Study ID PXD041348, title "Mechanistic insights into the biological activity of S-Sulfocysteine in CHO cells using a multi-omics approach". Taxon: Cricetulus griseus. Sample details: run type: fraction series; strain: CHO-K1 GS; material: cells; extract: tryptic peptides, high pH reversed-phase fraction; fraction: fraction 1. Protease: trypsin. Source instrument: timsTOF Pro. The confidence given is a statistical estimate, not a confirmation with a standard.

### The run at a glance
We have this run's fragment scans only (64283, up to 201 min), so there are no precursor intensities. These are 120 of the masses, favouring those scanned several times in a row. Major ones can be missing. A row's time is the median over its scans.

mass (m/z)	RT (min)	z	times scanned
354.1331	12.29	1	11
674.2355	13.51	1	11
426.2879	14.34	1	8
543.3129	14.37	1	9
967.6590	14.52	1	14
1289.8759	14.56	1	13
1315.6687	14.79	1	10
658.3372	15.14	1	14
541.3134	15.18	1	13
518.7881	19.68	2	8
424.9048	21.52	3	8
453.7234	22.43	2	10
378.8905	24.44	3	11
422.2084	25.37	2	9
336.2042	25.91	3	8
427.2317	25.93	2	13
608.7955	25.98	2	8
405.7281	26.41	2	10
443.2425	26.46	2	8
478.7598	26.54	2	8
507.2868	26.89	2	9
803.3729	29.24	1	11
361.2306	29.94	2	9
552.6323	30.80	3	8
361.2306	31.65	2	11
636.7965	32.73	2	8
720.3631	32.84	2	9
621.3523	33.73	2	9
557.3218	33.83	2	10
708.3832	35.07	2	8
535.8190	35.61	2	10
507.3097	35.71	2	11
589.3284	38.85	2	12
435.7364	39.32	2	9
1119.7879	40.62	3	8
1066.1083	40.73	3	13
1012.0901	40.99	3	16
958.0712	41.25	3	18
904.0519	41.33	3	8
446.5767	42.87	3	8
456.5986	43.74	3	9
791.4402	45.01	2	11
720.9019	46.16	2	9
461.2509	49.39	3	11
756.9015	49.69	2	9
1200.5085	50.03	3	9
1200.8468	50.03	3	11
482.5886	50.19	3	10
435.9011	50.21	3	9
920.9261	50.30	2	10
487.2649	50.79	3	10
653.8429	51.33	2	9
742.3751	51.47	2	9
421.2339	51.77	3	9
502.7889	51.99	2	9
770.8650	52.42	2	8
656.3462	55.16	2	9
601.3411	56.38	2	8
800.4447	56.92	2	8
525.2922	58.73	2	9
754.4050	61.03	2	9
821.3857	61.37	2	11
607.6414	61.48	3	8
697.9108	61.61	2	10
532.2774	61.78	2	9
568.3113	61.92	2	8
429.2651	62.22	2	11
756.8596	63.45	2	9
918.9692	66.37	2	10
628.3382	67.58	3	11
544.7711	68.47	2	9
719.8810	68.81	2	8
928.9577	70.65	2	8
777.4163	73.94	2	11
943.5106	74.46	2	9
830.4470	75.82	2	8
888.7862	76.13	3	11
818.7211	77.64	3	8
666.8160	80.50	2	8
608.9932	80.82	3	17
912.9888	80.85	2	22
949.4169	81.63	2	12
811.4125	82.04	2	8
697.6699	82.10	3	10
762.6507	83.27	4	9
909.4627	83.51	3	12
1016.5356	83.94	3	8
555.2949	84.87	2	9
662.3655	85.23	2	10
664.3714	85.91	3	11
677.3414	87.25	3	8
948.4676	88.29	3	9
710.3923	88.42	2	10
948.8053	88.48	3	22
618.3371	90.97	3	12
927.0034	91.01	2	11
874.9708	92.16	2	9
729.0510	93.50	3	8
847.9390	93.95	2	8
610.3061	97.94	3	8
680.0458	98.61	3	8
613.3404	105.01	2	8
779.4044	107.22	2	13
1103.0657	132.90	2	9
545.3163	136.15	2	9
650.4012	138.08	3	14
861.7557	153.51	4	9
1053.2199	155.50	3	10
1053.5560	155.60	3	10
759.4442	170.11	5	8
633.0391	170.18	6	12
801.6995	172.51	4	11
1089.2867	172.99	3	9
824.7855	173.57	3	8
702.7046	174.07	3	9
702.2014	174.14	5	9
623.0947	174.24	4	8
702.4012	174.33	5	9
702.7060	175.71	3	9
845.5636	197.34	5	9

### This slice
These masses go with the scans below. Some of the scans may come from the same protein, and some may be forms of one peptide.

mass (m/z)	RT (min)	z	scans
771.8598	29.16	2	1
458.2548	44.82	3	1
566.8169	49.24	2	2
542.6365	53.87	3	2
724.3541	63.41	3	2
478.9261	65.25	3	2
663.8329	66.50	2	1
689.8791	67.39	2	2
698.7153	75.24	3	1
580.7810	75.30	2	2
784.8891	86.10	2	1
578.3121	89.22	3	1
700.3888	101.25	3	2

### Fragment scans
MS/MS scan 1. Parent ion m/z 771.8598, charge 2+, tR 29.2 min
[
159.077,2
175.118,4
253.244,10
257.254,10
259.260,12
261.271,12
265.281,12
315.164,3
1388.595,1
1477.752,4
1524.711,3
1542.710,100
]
Fragment assignments:
- 175.118: y1 +R
- 1542.710: p
Peptide call: (tmtpro)-GGASSSGEGMQDR
Probability: 0.60
Runners-up: another sequence or form (0.40)
Source protein: A-kinase anchor protein 8 (H671_5g15142, A0A061HZM1), if the peptide is right

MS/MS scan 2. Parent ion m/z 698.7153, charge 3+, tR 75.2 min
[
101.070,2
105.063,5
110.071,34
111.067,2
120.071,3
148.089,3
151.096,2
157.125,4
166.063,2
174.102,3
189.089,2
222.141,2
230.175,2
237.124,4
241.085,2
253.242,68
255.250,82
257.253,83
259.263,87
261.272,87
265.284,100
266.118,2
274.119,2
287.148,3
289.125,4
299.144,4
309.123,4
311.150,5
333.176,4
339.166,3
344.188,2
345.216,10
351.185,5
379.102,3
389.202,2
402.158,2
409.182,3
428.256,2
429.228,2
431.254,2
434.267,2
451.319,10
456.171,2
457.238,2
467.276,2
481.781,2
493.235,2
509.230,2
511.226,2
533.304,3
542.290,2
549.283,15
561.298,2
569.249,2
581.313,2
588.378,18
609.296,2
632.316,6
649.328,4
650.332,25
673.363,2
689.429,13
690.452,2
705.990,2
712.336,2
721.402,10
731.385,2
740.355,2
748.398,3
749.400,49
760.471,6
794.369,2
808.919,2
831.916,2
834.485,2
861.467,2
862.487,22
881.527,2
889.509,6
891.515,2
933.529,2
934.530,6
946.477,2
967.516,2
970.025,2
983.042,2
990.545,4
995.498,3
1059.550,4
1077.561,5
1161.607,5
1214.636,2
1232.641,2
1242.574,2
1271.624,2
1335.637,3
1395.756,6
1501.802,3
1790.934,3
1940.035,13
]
Fragment assignments:
- 451.319: y1 +K(tmtpro)
- 588.378: y2 +H
- 689.429: y3 +T
- 345.216: y3++
- 760.471: y4 +A
- 889.509: y5 +E
- 1161.607: y8 +GSQ
- 581.313: y8++
- 1232.641: y9 +A
- 673.363: y10++ +L
- 549.283: b2 +(tmtpro)-ED
- 650.332: b3 +T
- 749.400: b4 +V
- 862.487: b5 +L
- 933.529: b6 +A
- 990.545: b7 +G
- 1077.561: b8 +S
- 1214.636: y9-H2O
- 632.316: b3-H2O
- 731.385: b4-H2O
- 1059.550: b8-H2O
- 721.402: a4
- 834.485: a5
- 101.070: immonium Q
- 110.071: immonium H
Peptide call: (tmtpro)-EDTVLAGSQEATHK(tmtpro)
Probability: 0.99
Source protein: NOC4 like (Noc4l, A0A8C2QD60)

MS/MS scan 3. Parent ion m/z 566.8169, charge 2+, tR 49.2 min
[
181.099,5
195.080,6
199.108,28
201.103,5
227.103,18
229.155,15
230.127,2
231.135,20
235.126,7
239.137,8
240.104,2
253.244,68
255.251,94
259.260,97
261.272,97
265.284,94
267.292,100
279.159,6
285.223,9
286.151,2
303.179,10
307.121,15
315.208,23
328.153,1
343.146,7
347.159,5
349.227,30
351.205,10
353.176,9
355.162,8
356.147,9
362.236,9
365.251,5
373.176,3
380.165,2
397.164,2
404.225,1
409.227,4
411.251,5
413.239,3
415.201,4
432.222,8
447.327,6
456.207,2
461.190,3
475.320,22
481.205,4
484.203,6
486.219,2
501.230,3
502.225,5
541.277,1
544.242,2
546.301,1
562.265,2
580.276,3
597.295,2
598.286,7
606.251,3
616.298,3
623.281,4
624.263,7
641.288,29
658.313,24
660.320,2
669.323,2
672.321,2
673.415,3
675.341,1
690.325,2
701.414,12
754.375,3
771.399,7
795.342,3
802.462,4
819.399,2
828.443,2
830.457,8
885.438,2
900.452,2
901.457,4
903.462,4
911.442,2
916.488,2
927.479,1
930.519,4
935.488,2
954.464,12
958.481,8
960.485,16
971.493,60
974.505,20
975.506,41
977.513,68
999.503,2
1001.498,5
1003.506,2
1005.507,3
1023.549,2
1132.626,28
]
Fragment assignments:
- 303.179: y2 +QR
- 432.222: y3 +E
- 658.313: y5 +PE
- 771.399: y6 +L
- 362.236: b1 +(tmtpro)-G
- 475.320: b2 +L
- 701.414: b4 +PE
- 830.457: b5 +E
- 286.151: y2-NH3
- 641.288: y5-NH3
- 754.375: y6-NH3
- 447.327: a2
- 802.462: a5
- 1132.626: p
Peptide call: (tmtpro)-GLPEEQR
Probability: 0.50
Runners-up: (tmtpro)-GIPEEQR (0.30); another sequence or form (0.20)
Source protein: Propionate--CoA ligase (Acss2, A0A9J7G9H9), if the peptide is right

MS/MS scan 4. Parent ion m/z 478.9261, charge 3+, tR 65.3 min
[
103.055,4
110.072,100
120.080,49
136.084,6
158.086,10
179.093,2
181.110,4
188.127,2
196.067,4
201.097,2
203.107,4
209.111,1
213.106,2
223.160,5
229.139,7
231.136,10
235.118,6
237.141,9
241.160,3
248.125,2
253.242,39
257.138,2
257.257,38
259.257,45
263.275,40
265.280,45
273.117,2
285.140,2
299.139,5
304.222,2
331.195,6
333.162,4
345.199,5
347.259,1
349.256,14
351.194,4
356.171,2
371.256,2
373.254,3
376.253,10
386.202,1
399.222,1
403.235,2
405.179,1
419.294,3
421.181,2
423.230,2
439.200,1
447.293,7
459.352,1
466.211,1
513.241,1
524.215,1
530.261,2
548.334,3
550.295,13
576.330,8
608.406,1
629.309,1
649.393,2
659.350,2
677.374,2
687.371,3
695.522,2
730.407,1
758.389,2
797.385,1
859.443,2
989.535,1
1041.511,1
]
Fragment assignments:
- 403.235: y3 +IDR
- 550.295: y4 +F
- 687.371: y5 +H
- 758.389: y6 +A
- 859.443: y7 +T
- 530.261: y9++ +AE
- 376.253: b1 +(tmtpro)-A
- 447.293: b2 +A
- 576.330: b3 +E
- 677.374: b4 +T
- 273.117: y2-NH3
- 386.202: y3-NH3
- 1041.511: y9-H2O
- 730.407: b5-H2O
- 419.294: a2
- 548.334: a3
- 356.171: internal AHF
- 110.072: immonium H
- 120.080: immonium F
Peptide call: (tmtpro)-AAETAHFIDR
Probability: 0.99
Source protein: Apoptosis-associated speck-like protein containing a CARD (LOC100757158, A0A061IB78)

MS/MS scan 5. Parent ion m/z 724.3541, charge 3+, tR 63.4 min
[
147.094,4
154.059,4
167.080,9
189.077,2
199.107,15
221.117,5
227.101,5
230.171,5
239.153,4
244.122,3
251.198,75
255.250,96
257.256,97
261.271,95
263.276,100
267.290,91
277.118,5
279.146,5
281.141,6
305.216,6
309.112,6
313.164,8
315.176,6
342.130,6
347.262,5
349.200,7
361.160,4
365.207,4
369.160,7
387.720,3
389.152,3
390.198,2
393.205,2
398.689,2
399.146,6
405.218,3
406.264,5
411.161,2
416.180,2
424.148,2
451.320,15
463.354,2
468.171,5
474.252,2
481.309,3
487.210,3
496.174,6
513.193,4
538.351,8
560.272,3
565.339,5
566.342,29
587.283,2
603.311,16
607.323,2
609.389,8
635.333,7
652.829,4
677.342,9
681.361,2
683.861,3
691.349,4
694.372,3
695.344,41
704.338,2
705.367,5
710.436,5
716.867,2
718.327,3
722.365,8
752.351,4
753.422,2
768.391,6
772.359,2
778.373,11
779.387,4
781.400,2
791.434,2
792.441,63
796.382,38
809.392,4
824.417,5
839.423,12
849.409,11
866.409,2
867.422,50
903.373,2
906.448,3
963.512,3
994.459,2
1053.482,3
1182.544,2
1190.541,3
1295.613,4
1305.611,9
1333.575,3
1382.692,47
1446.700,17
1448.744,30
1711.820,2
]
Fragment assignments:
- 451.320: y1 +K(tmtpro)
- 566.342: y2 +D
- 792.441: y4 +PE
- 963.512: y6 +GN
- 652.829: y9++ +PED
- 406.264: b1 +(tmtpro)-T
- 695.344: b3 +C(cam)E
- 796.382: b4 +T
- 867.422: b5 +A
- 387.720: y4-H2O++
- 778.373: b4-H2O
- 849.409: b5-H2O
- 1190.541: b8-H2O
- 768.391: a4
- 839.423: a5
- 342.130: internal PED
- 513.193: internal PEDGN
- 305.216: whole tag
Peptide call: (tmtpro)-TC(cam)ETAPEDGNPEDK(tmtpro)
Probability: 0.99
Source protein: A-kinase anchor protein 8 (H671_5g15142, A0A061HZM1)

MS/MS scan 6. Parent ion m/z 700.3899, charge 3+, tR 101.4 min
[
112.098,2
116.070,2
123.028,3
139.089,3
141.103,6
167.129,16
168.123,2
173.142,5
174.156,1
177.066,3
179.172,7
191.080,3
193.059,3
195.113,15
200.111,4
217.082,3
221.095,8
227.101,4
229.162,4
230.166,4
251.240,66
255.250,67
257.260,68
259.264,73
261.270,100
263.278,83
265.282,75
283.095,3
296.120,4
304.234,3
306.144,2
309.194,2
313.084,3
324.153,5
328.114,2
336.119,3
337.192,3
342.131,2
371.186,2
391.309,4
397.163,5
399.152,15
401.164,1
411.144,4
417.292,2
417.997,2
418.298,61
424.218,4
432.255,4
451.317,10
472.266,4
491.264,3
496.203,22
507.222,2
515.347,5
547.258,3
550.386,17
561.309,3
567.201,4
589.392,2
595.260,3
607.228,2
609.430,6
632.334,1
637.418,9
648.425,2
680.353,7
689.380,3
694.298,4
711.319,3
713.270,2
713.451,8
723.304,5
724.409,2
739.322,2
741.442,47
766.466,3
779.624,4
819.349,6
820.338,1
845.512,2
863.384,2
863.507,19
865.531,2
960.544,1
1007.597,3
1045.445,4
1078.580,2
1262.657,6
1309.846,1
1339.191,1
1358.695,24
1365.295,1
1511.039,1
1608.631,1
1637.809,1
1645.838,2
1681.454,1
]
Fragment assignments:
- 451.317: y1 +K(tmtpro)
- 550.386: y2 +V
- 637.418: y3 +S
- 766.466: y4 +E
- 863.507: y5 +P
- 432.255: y5++
- 1358.695: y10
- 418.298: b1 +(tmtpro)-L
- 515.347: b2 +P
- 741.442: b4 +PE
- 845.512: y5-H2O
- 960.544: y6-H2O
- 713.451: a4
Peptide call: (tmtpro)-LPPEPPADDPESVK(tmtpro)
Probability: 0.99
Source protein: FAS-associated factor 2 (Faf2, A0A8C2MED2)

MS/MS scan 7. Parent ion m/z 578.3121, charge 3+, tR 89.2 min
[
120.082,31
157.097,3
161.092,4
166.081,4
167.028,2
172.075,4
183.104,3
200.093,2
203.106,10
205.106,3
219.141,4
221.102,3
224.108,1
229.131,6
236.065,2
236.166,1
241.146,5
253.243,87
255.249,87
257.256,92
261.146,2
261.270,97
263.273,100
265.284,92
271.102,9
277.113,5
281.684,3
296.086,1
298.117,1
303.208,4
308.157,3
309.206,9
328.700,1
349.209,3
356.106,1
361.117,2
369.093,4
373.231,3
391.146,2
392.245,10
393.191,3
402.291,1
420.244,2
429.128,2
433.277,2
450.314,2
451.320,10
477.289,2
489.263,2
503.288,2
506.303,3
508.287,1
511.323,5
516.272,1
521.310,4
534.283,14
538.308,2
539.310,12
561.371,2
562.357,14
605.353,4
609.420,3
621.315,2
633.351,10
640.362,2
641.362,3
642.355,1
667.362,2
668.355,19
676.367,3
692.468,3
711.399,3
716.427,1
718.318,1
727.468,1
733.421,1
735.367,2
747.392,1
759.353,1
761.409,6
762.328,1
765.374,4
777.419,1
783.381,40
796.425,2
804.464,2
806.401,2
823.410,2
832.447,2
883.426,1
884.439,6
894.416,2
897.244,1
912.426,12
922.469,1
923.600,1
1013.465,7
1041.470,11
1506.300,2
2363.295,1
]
Fragment assignments:
- 451.320: y1 +K(tmtpro)
- 692.468: y3 +IQ
- 392.245: b1 +(tmtpro)-S
- 539.310: b2 +F
- 668.355: b3 +E
- 783.381: b4 +D
- 912.426: b5 +E
- 1041.470: b6 +E
- 561.371: y2-H2O
- 562.357: y2-NH3
- 281.684: y2-NH3++
- 521.310: b2-H2O
- 765.374: b4-H2O
- 894.416: b5-H2O
- 511.323: a2
- 640.362: a3
- 120.082: immonium F
Peptide call: (tmtpro)-SFEDEEIQK(tmtpro)
Probability: 0.99
Source protein: A-kinase anchor protein 8 (H671_5g15142, A0A061HZM1)

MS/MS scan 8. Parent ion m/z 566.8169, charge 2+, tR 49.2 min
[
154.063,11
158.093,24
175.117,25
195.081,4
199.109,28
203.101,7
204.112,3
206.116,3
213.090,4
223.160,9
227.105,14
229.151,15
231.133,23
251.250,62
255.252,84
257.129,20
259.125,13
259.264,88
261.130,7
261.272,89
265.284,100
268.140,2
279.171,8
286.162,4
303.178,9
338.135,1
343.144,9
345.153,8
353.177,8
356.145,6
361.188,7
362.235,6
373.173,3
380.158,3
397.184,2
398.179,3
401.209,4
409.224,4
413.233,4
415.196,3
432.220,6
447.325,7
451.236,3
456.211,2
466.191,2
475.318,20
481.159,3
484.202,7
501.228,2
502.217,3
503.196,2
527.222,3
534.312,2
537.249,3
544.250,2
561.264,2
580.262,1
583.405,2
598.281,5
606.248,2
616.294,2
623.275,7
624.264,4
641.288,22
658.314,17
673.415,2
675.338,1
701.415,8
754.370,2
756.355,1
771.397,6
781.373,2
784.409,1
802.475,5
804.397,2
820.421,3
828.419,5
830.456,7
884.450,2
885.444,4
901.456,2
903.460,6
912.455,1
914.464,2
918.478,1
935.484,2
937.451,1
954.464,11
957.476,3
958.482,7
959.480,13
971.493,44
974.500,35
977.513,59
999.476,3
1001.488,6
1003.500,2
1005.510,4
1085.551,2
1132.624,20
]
Fragment assignments:
- 175.117: y1 +R
- 303.178: y2 +Q
- 432.220: y3 +E
- 561.264: y4 +E
- 658.314: y5 +P
- 771.397: y6 +L
- 362.235: b1 +(tmtpro)-G
- 475.318: b2 +L
- 701.415: b4 +PE
- 830.456: b5 +E
- 158.093: y1-NH3
- 415.196: y3-NH3
- 641.288: y5-NH3
- 754.370: y6-NH3
- 447.325: a2
- 673.415: a4
- 1132.624: p
Peptide call: (tmtpro)-GLPEEQR
Probability: 0.55
Runners-up: (tmtpro)-GIPEEQR (0.35)
Source protein: Propionate--CoA ligase (Acss2, A0A9J7G9H9)

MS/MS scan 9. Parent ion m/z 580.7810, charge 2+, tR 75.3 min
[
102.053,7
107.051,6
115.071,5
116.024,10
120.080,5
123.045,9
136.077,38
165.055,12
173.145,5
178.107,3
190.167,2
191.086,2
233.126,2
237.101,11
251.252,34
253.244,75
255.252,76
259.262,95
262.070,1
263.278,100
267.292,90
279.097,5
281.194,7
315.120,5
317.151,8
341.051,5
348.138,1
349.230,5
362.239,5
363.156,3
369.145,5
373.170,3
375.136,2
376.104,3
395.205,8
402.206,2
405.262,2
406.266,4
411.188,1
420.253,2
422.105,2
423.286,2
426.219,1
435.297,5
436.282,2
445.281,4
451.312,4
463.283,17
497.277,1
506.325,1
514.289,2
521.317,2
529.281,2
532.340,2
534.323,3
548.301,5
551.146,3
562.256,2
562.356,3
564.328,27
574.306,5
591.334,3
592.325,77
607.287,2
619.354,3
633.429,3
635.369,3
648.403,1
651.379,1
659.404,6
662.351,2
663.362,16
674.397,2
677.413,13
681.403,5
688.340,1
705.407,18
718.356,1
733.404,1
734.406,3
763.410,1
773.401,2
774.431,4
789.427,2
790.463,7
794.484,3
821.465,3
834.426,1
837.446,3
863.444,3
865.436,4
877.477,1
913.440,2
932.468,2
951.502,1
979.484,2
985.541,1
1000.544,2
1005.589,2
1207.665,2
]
Fragment assignments:
- 362.239: b1 +(tmtpro)-G
- 463.283: b2 +T
- 592.325: b3 +E
- 705.407: b4 +I
- 865.436: b5 +C(cam)
- 979.484: b6 +N
- 279.097: y2-NH3
- 574.306: b3-H2O
- 564.328: a3
- 677.413: a4
- 837.446: a5
- 136.077: immonium Y
Peptide call: (tmtpro)-GTEIC(cam)NY
Probability: 0.95
Source protein: Equilibrative nucleoside transporter 4 (H671_4g12183, A0A061IA50)

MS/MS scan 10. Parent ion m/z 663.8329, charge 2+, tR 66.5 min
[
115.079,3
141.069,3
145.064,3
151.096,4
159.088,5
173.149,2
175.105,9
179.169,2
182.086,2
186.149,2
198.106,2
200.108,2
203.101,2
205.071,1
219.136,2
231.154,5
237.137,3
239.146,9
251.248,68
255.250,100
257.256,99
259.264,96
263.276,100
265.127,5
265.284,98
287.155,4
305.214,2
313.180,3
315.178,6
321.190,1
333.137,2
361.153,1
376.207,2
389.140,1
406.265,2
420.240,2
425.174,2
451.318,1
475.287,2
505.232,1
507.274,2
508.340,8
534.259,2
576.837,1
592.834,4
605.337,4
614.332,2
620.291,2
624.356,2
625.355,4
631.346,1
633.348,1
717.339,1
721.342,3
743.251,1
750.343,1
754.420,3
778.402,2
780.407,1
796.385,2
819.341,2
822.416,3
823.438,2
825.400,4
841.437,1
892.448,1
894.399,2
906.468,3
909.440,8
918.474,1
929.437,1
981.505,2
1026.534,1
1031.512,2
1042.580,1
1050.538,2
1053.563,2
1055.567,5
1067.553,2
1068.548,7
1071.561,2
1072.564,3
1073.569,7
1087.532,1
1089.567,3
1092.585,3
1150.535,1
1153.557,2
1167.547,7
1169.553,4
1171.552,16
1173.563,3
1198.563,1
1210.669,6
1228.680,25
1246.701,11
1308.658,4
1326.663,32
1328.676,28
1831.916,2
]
Fragment assignments: nothing assigned
Peptide call: unidentified

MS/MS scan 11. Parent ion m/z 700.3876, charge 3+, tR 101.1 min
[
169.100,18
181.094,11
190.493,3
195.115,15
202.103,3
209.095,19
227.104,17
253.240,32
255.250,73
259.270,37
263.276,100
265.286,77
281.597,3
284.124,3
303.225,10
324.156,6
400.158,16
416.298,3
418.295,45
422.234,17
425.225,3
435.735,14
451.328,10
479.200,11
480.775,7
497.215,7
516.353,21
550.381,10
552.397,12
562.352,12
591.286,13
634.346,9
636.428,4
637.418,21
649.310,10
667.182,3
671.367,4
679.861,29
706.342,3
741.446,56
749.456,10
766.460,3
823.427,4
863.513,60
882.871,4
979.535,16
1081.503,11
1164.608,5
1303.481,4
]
The same precursor as scan 6 and at about the same time. The peaks in common include that scan's b1, b4, y1, y2, y3, y4 and y5.
Fragment assignments:
- 451.328: y1 +K(tmtpro)
- 550.381: y2 +V
- 637.418: y3 +S
- 766.460: y4 +E
- 863.513: y5 +P
- 1164.608: y8 +ADD
- 679.861: y10++ +PP
- 418.295: b1 +(tmtpro)-L
- 741.446: b4 +PPE
- 480.775: y6-H2O++
- 284.124: internal PAD
- 324.156: internal PPE
Peptide call: (tmtpro)-LPPEPPADDPESVK(tmtpro)
Probability: 0.99
Source protein: FAS-associated factor 2 (Faf2, A0A8C2MED2)

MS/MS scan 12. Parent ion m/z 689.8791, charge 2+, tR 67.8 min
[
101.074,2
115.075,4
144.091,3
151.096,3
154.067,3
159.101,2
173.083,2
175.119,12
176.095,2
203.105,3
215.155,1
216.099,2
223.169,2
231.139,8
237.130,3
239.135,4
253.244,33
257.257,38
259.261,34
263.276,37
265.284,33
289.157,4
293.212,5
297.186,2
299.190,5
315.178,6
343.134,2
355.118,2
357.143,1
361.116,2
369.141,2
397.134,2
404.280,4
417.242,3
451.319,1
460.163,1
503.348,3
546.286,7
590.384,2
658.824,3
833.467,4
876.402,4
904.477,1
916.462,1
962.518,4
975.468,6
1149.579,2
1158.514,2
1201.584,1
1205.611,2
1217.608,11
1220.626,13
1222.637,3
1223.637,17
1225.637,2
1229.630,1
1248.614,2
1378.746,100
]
Fragment assignments:
- 175.119: y1 +R
- 417.242: y3 +IE
- 546.286: y4 +E
- 876.402: y7 +SQD
- 975.468: y8 +V
- 404.280: b1 +(tmtpro)-V
- 503.348: b2 +V
- 590.384: b3 +S
- 833.467: b5 +QD
- 962.518: b6 +E
- 1378.746: p
Peptide call: (tmtpro)-VVSQDEIER
Probability: 0.90
Source protein: Multidrug resistance protein 2 (PGY2, P21449) (or a close relative)

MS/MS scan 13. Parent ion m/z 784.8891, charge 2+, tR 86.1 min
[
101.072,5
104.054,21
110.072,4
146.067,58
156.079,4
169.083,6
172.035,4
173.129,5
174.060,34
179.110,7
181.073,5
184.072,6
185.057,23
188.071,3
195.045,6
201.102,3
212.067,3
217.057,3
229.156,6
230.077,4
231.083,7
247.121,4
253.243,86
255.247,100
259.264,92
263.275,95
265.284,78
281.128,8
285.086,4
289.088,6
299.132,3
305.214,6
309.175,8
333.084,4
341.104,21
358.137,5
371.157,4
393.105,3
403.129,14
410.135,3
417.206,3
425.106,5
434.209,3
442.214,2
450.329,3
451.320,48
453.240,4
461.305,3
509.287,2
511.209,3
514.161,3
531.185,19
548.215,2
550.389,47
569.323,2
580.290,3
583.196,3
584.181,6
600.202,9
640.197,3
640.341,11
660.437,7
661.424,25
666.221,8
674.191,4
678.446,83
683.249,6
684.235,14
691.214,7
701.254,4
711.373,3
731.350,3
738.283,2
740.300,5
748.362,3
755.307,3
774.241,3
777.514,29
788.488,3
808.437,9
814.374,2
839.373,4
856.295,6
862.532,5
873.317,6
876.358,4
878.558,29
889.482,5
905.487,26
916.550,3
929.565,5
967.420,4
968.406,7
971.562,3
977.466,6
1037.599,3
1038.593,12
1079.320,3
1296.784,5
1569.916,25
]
Fragment assignments:
- 451.320: y1 +K(tmtpro)
- 550.389: y2 +V
- 678.446: y3 +Q
- 777.514: y4 +V
- 878.558: y5 +T
- 1038.593: y6 +C(cam)
- 174.060: b1 +(ac)-M
- 289.088: b2 +D
- 403.129: b3 +N
- 531.185: b4 +Q
- 691.214: b5 +C(cam)
- 660.437: y3-H2O
- 661.424: y3-NH3
- 514.161: b4-NH3
- 674.191: b5-NH3
- 774.241: b6-H2O
- 873.317: b7-H2O
- 358.137: internal DNQ
- 101.072: immonium Q
- 104.054: immonium M
- 305.214: whole tag
Peptide call: (ac)-MDNQC(cam)TVQVK(tmtpro)
Probability: 0.99
Source protein: Myeloid/lymphoid or mixed-lineage leukemia; translocated to, 1 (Mllt1, A0A3L7HN76)

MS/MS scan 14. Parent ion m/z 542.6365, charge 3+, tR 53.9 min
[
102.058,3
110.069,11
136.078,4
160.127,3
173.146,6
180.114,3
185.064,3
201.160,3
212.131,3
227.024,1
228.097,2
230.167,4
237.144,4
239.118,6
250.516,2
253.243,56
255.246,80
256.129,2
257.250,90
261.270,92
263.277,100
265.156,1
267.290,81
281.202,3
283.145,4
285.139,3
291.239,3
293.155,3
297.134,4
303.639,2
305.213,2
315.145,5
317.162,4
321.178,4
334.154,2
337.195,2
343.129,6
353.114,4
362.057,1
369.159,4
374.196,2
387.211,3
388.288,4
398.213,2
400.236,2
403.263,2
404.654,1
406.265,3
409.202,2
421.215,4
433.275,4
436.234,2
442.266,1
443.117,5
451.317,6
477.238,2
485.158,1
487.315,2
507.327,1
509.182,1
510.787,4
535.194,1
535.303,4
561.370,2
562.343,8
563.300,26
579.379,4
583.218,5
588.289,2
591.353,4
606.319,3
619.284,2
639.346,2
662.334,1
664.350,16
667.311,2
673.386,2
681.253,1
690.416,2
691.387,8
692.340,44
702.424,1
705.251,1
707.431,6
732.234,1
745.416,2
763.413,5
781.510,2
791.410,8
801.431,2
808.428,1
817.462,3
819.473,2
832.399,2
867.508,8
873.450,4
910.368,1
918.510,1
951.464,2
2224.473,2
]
Fragment assignments:
- 451.317: y1 +K(tmtpro)
- 579.379: y2 +Q
- 707.431: y3 +Q
- 563.300: b2 +(tmtpro)-EE
- 692.340: b3 +E
- 791.410: b4 +V
- 561.370: y2-H2O
- 562.343: y2-NH3
- 690.416: y3-NH3
- 406.265: a1
- 535.303: a2
- 664.350: a3
- 763.413: a4
- 305.213: whole tag
Peptide call: (tmtpro)-EEEVQQQK(tmtpro)
Probability: 0.90
Source protein: FAS-associated factor 2 (Faf2, A0A8C2MED2)

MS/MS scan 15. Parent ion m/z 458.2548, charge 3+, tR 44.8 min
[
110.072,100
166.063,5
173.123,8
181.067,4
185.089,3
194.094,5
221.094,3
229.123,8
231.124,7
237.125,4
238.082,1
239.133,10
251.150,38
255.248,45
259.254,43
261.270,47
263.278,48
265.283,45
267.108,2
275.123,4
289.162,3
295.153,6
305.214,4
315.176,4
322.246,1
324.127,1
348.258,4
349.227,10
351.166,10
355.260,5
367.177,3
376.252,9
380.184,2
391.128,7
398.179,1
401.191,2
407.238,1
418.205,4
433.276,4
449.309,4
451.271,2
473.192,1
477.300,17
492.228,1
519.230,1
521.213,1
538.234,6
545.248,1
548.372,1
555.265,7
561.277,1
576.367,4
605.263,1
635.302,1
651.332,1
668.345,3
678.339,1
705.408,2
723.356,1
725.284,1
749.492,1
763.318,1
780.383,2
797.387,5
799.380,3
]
Fragment assignments:
- 289.162: y2 +NR
- 418.205: y3 +E
- 555.265: y4 +H
- 668.345: y5 +L
- 797.387: y6 +E
- 376.252: b1 +(tmtpro)-A
- 477.300: b2 +T
- 576.367: b3 +V
- 705.408: b4 +E
- 538.234: y4-NH3
- 348.258: a1
- 449.309: a2
- 548.372: a3
- 110.072: immonium H
- 305.214: whole tag
Peptide call: (tmtpro)-ATVELHENR
Probability: 0.99
Source protein: Protein-serine/threonine kinase (H671_xg20502, A0A061HV40)

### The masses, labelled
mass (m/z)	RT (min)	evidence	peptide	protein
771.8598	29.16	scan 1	(tmtpro)-GGASSSGEGMQDR (uncertain)	A-kinase anchor protein 8 (A0A061HZM1), if the peptide is right
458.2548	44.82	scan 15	(tmtpro)-ATVELHENR	Protein-serine/threonine kinase (A0A061HV40)
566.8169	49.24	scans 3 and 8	(tmtpro)-GLPEEQR (I or L uncertain)	Acss2
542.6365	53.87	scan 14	(tmtpro)-EEEVQQQK(tmtpro)	Faf2
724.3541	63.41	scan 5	(tmtpro)-TC(cam)ETAPEDGNPEDK(tmtpro)	A-kinase anchor protein 8 (A0A061HZM1)
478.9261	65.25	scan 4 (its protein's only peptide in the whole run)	(tmtpro)-AAETAHFIDR	Apoptosis-associated speck-like protein containing a CARD (A0A061IB78) (rests on one peptide)
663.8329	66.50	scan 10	unassigned	-
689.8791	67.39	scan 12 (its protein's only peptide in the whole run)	(tmtpro)-VVSQDEIER	PGY2 (or a close relative) (rests on one peptide)
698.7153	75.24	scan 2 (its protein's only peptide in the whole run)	(tmtpro)-EDTVLAGSQEATHK(tmtpro)	Noc4l (rests on one peptide)
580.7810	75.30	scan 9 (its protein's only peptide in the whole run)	(tmtpro)-GTEIC(cam)NY	Equilibrative nucleoside transporter 4 (A0A061IA50) (rests on one peptide)
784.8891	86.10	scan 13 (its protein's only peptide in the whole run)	(ac)-MDNQC(cam)TVQVK(tmtpro)	Mllt1 (rests on one peptide)
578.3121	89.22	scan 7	(tmtpro)-SFEDEEIQK(tmtpro)	A-kinase anchor protein 8 (A0A061HZM1)
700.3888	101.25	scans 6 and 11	(tmtpro)-LPPEPPADDPESVK(tmtpro)	Faf2

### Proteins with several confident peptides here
- Scans 5 and 7: 2 peptides of A-kinase anchor protein 8 (H671_5g15142, A0A061HZM1). These scans cover residues 1054-1062 and 1271-1284 of its 1327 residues. Scan 1 may belong here too.
- Scans 6, 11 and 14: 2 peptides of FAS-associated factor 2 (Faf2, A0A8C2MED2). These scans cover residues 322-329 and 350-363 of its 445 residues.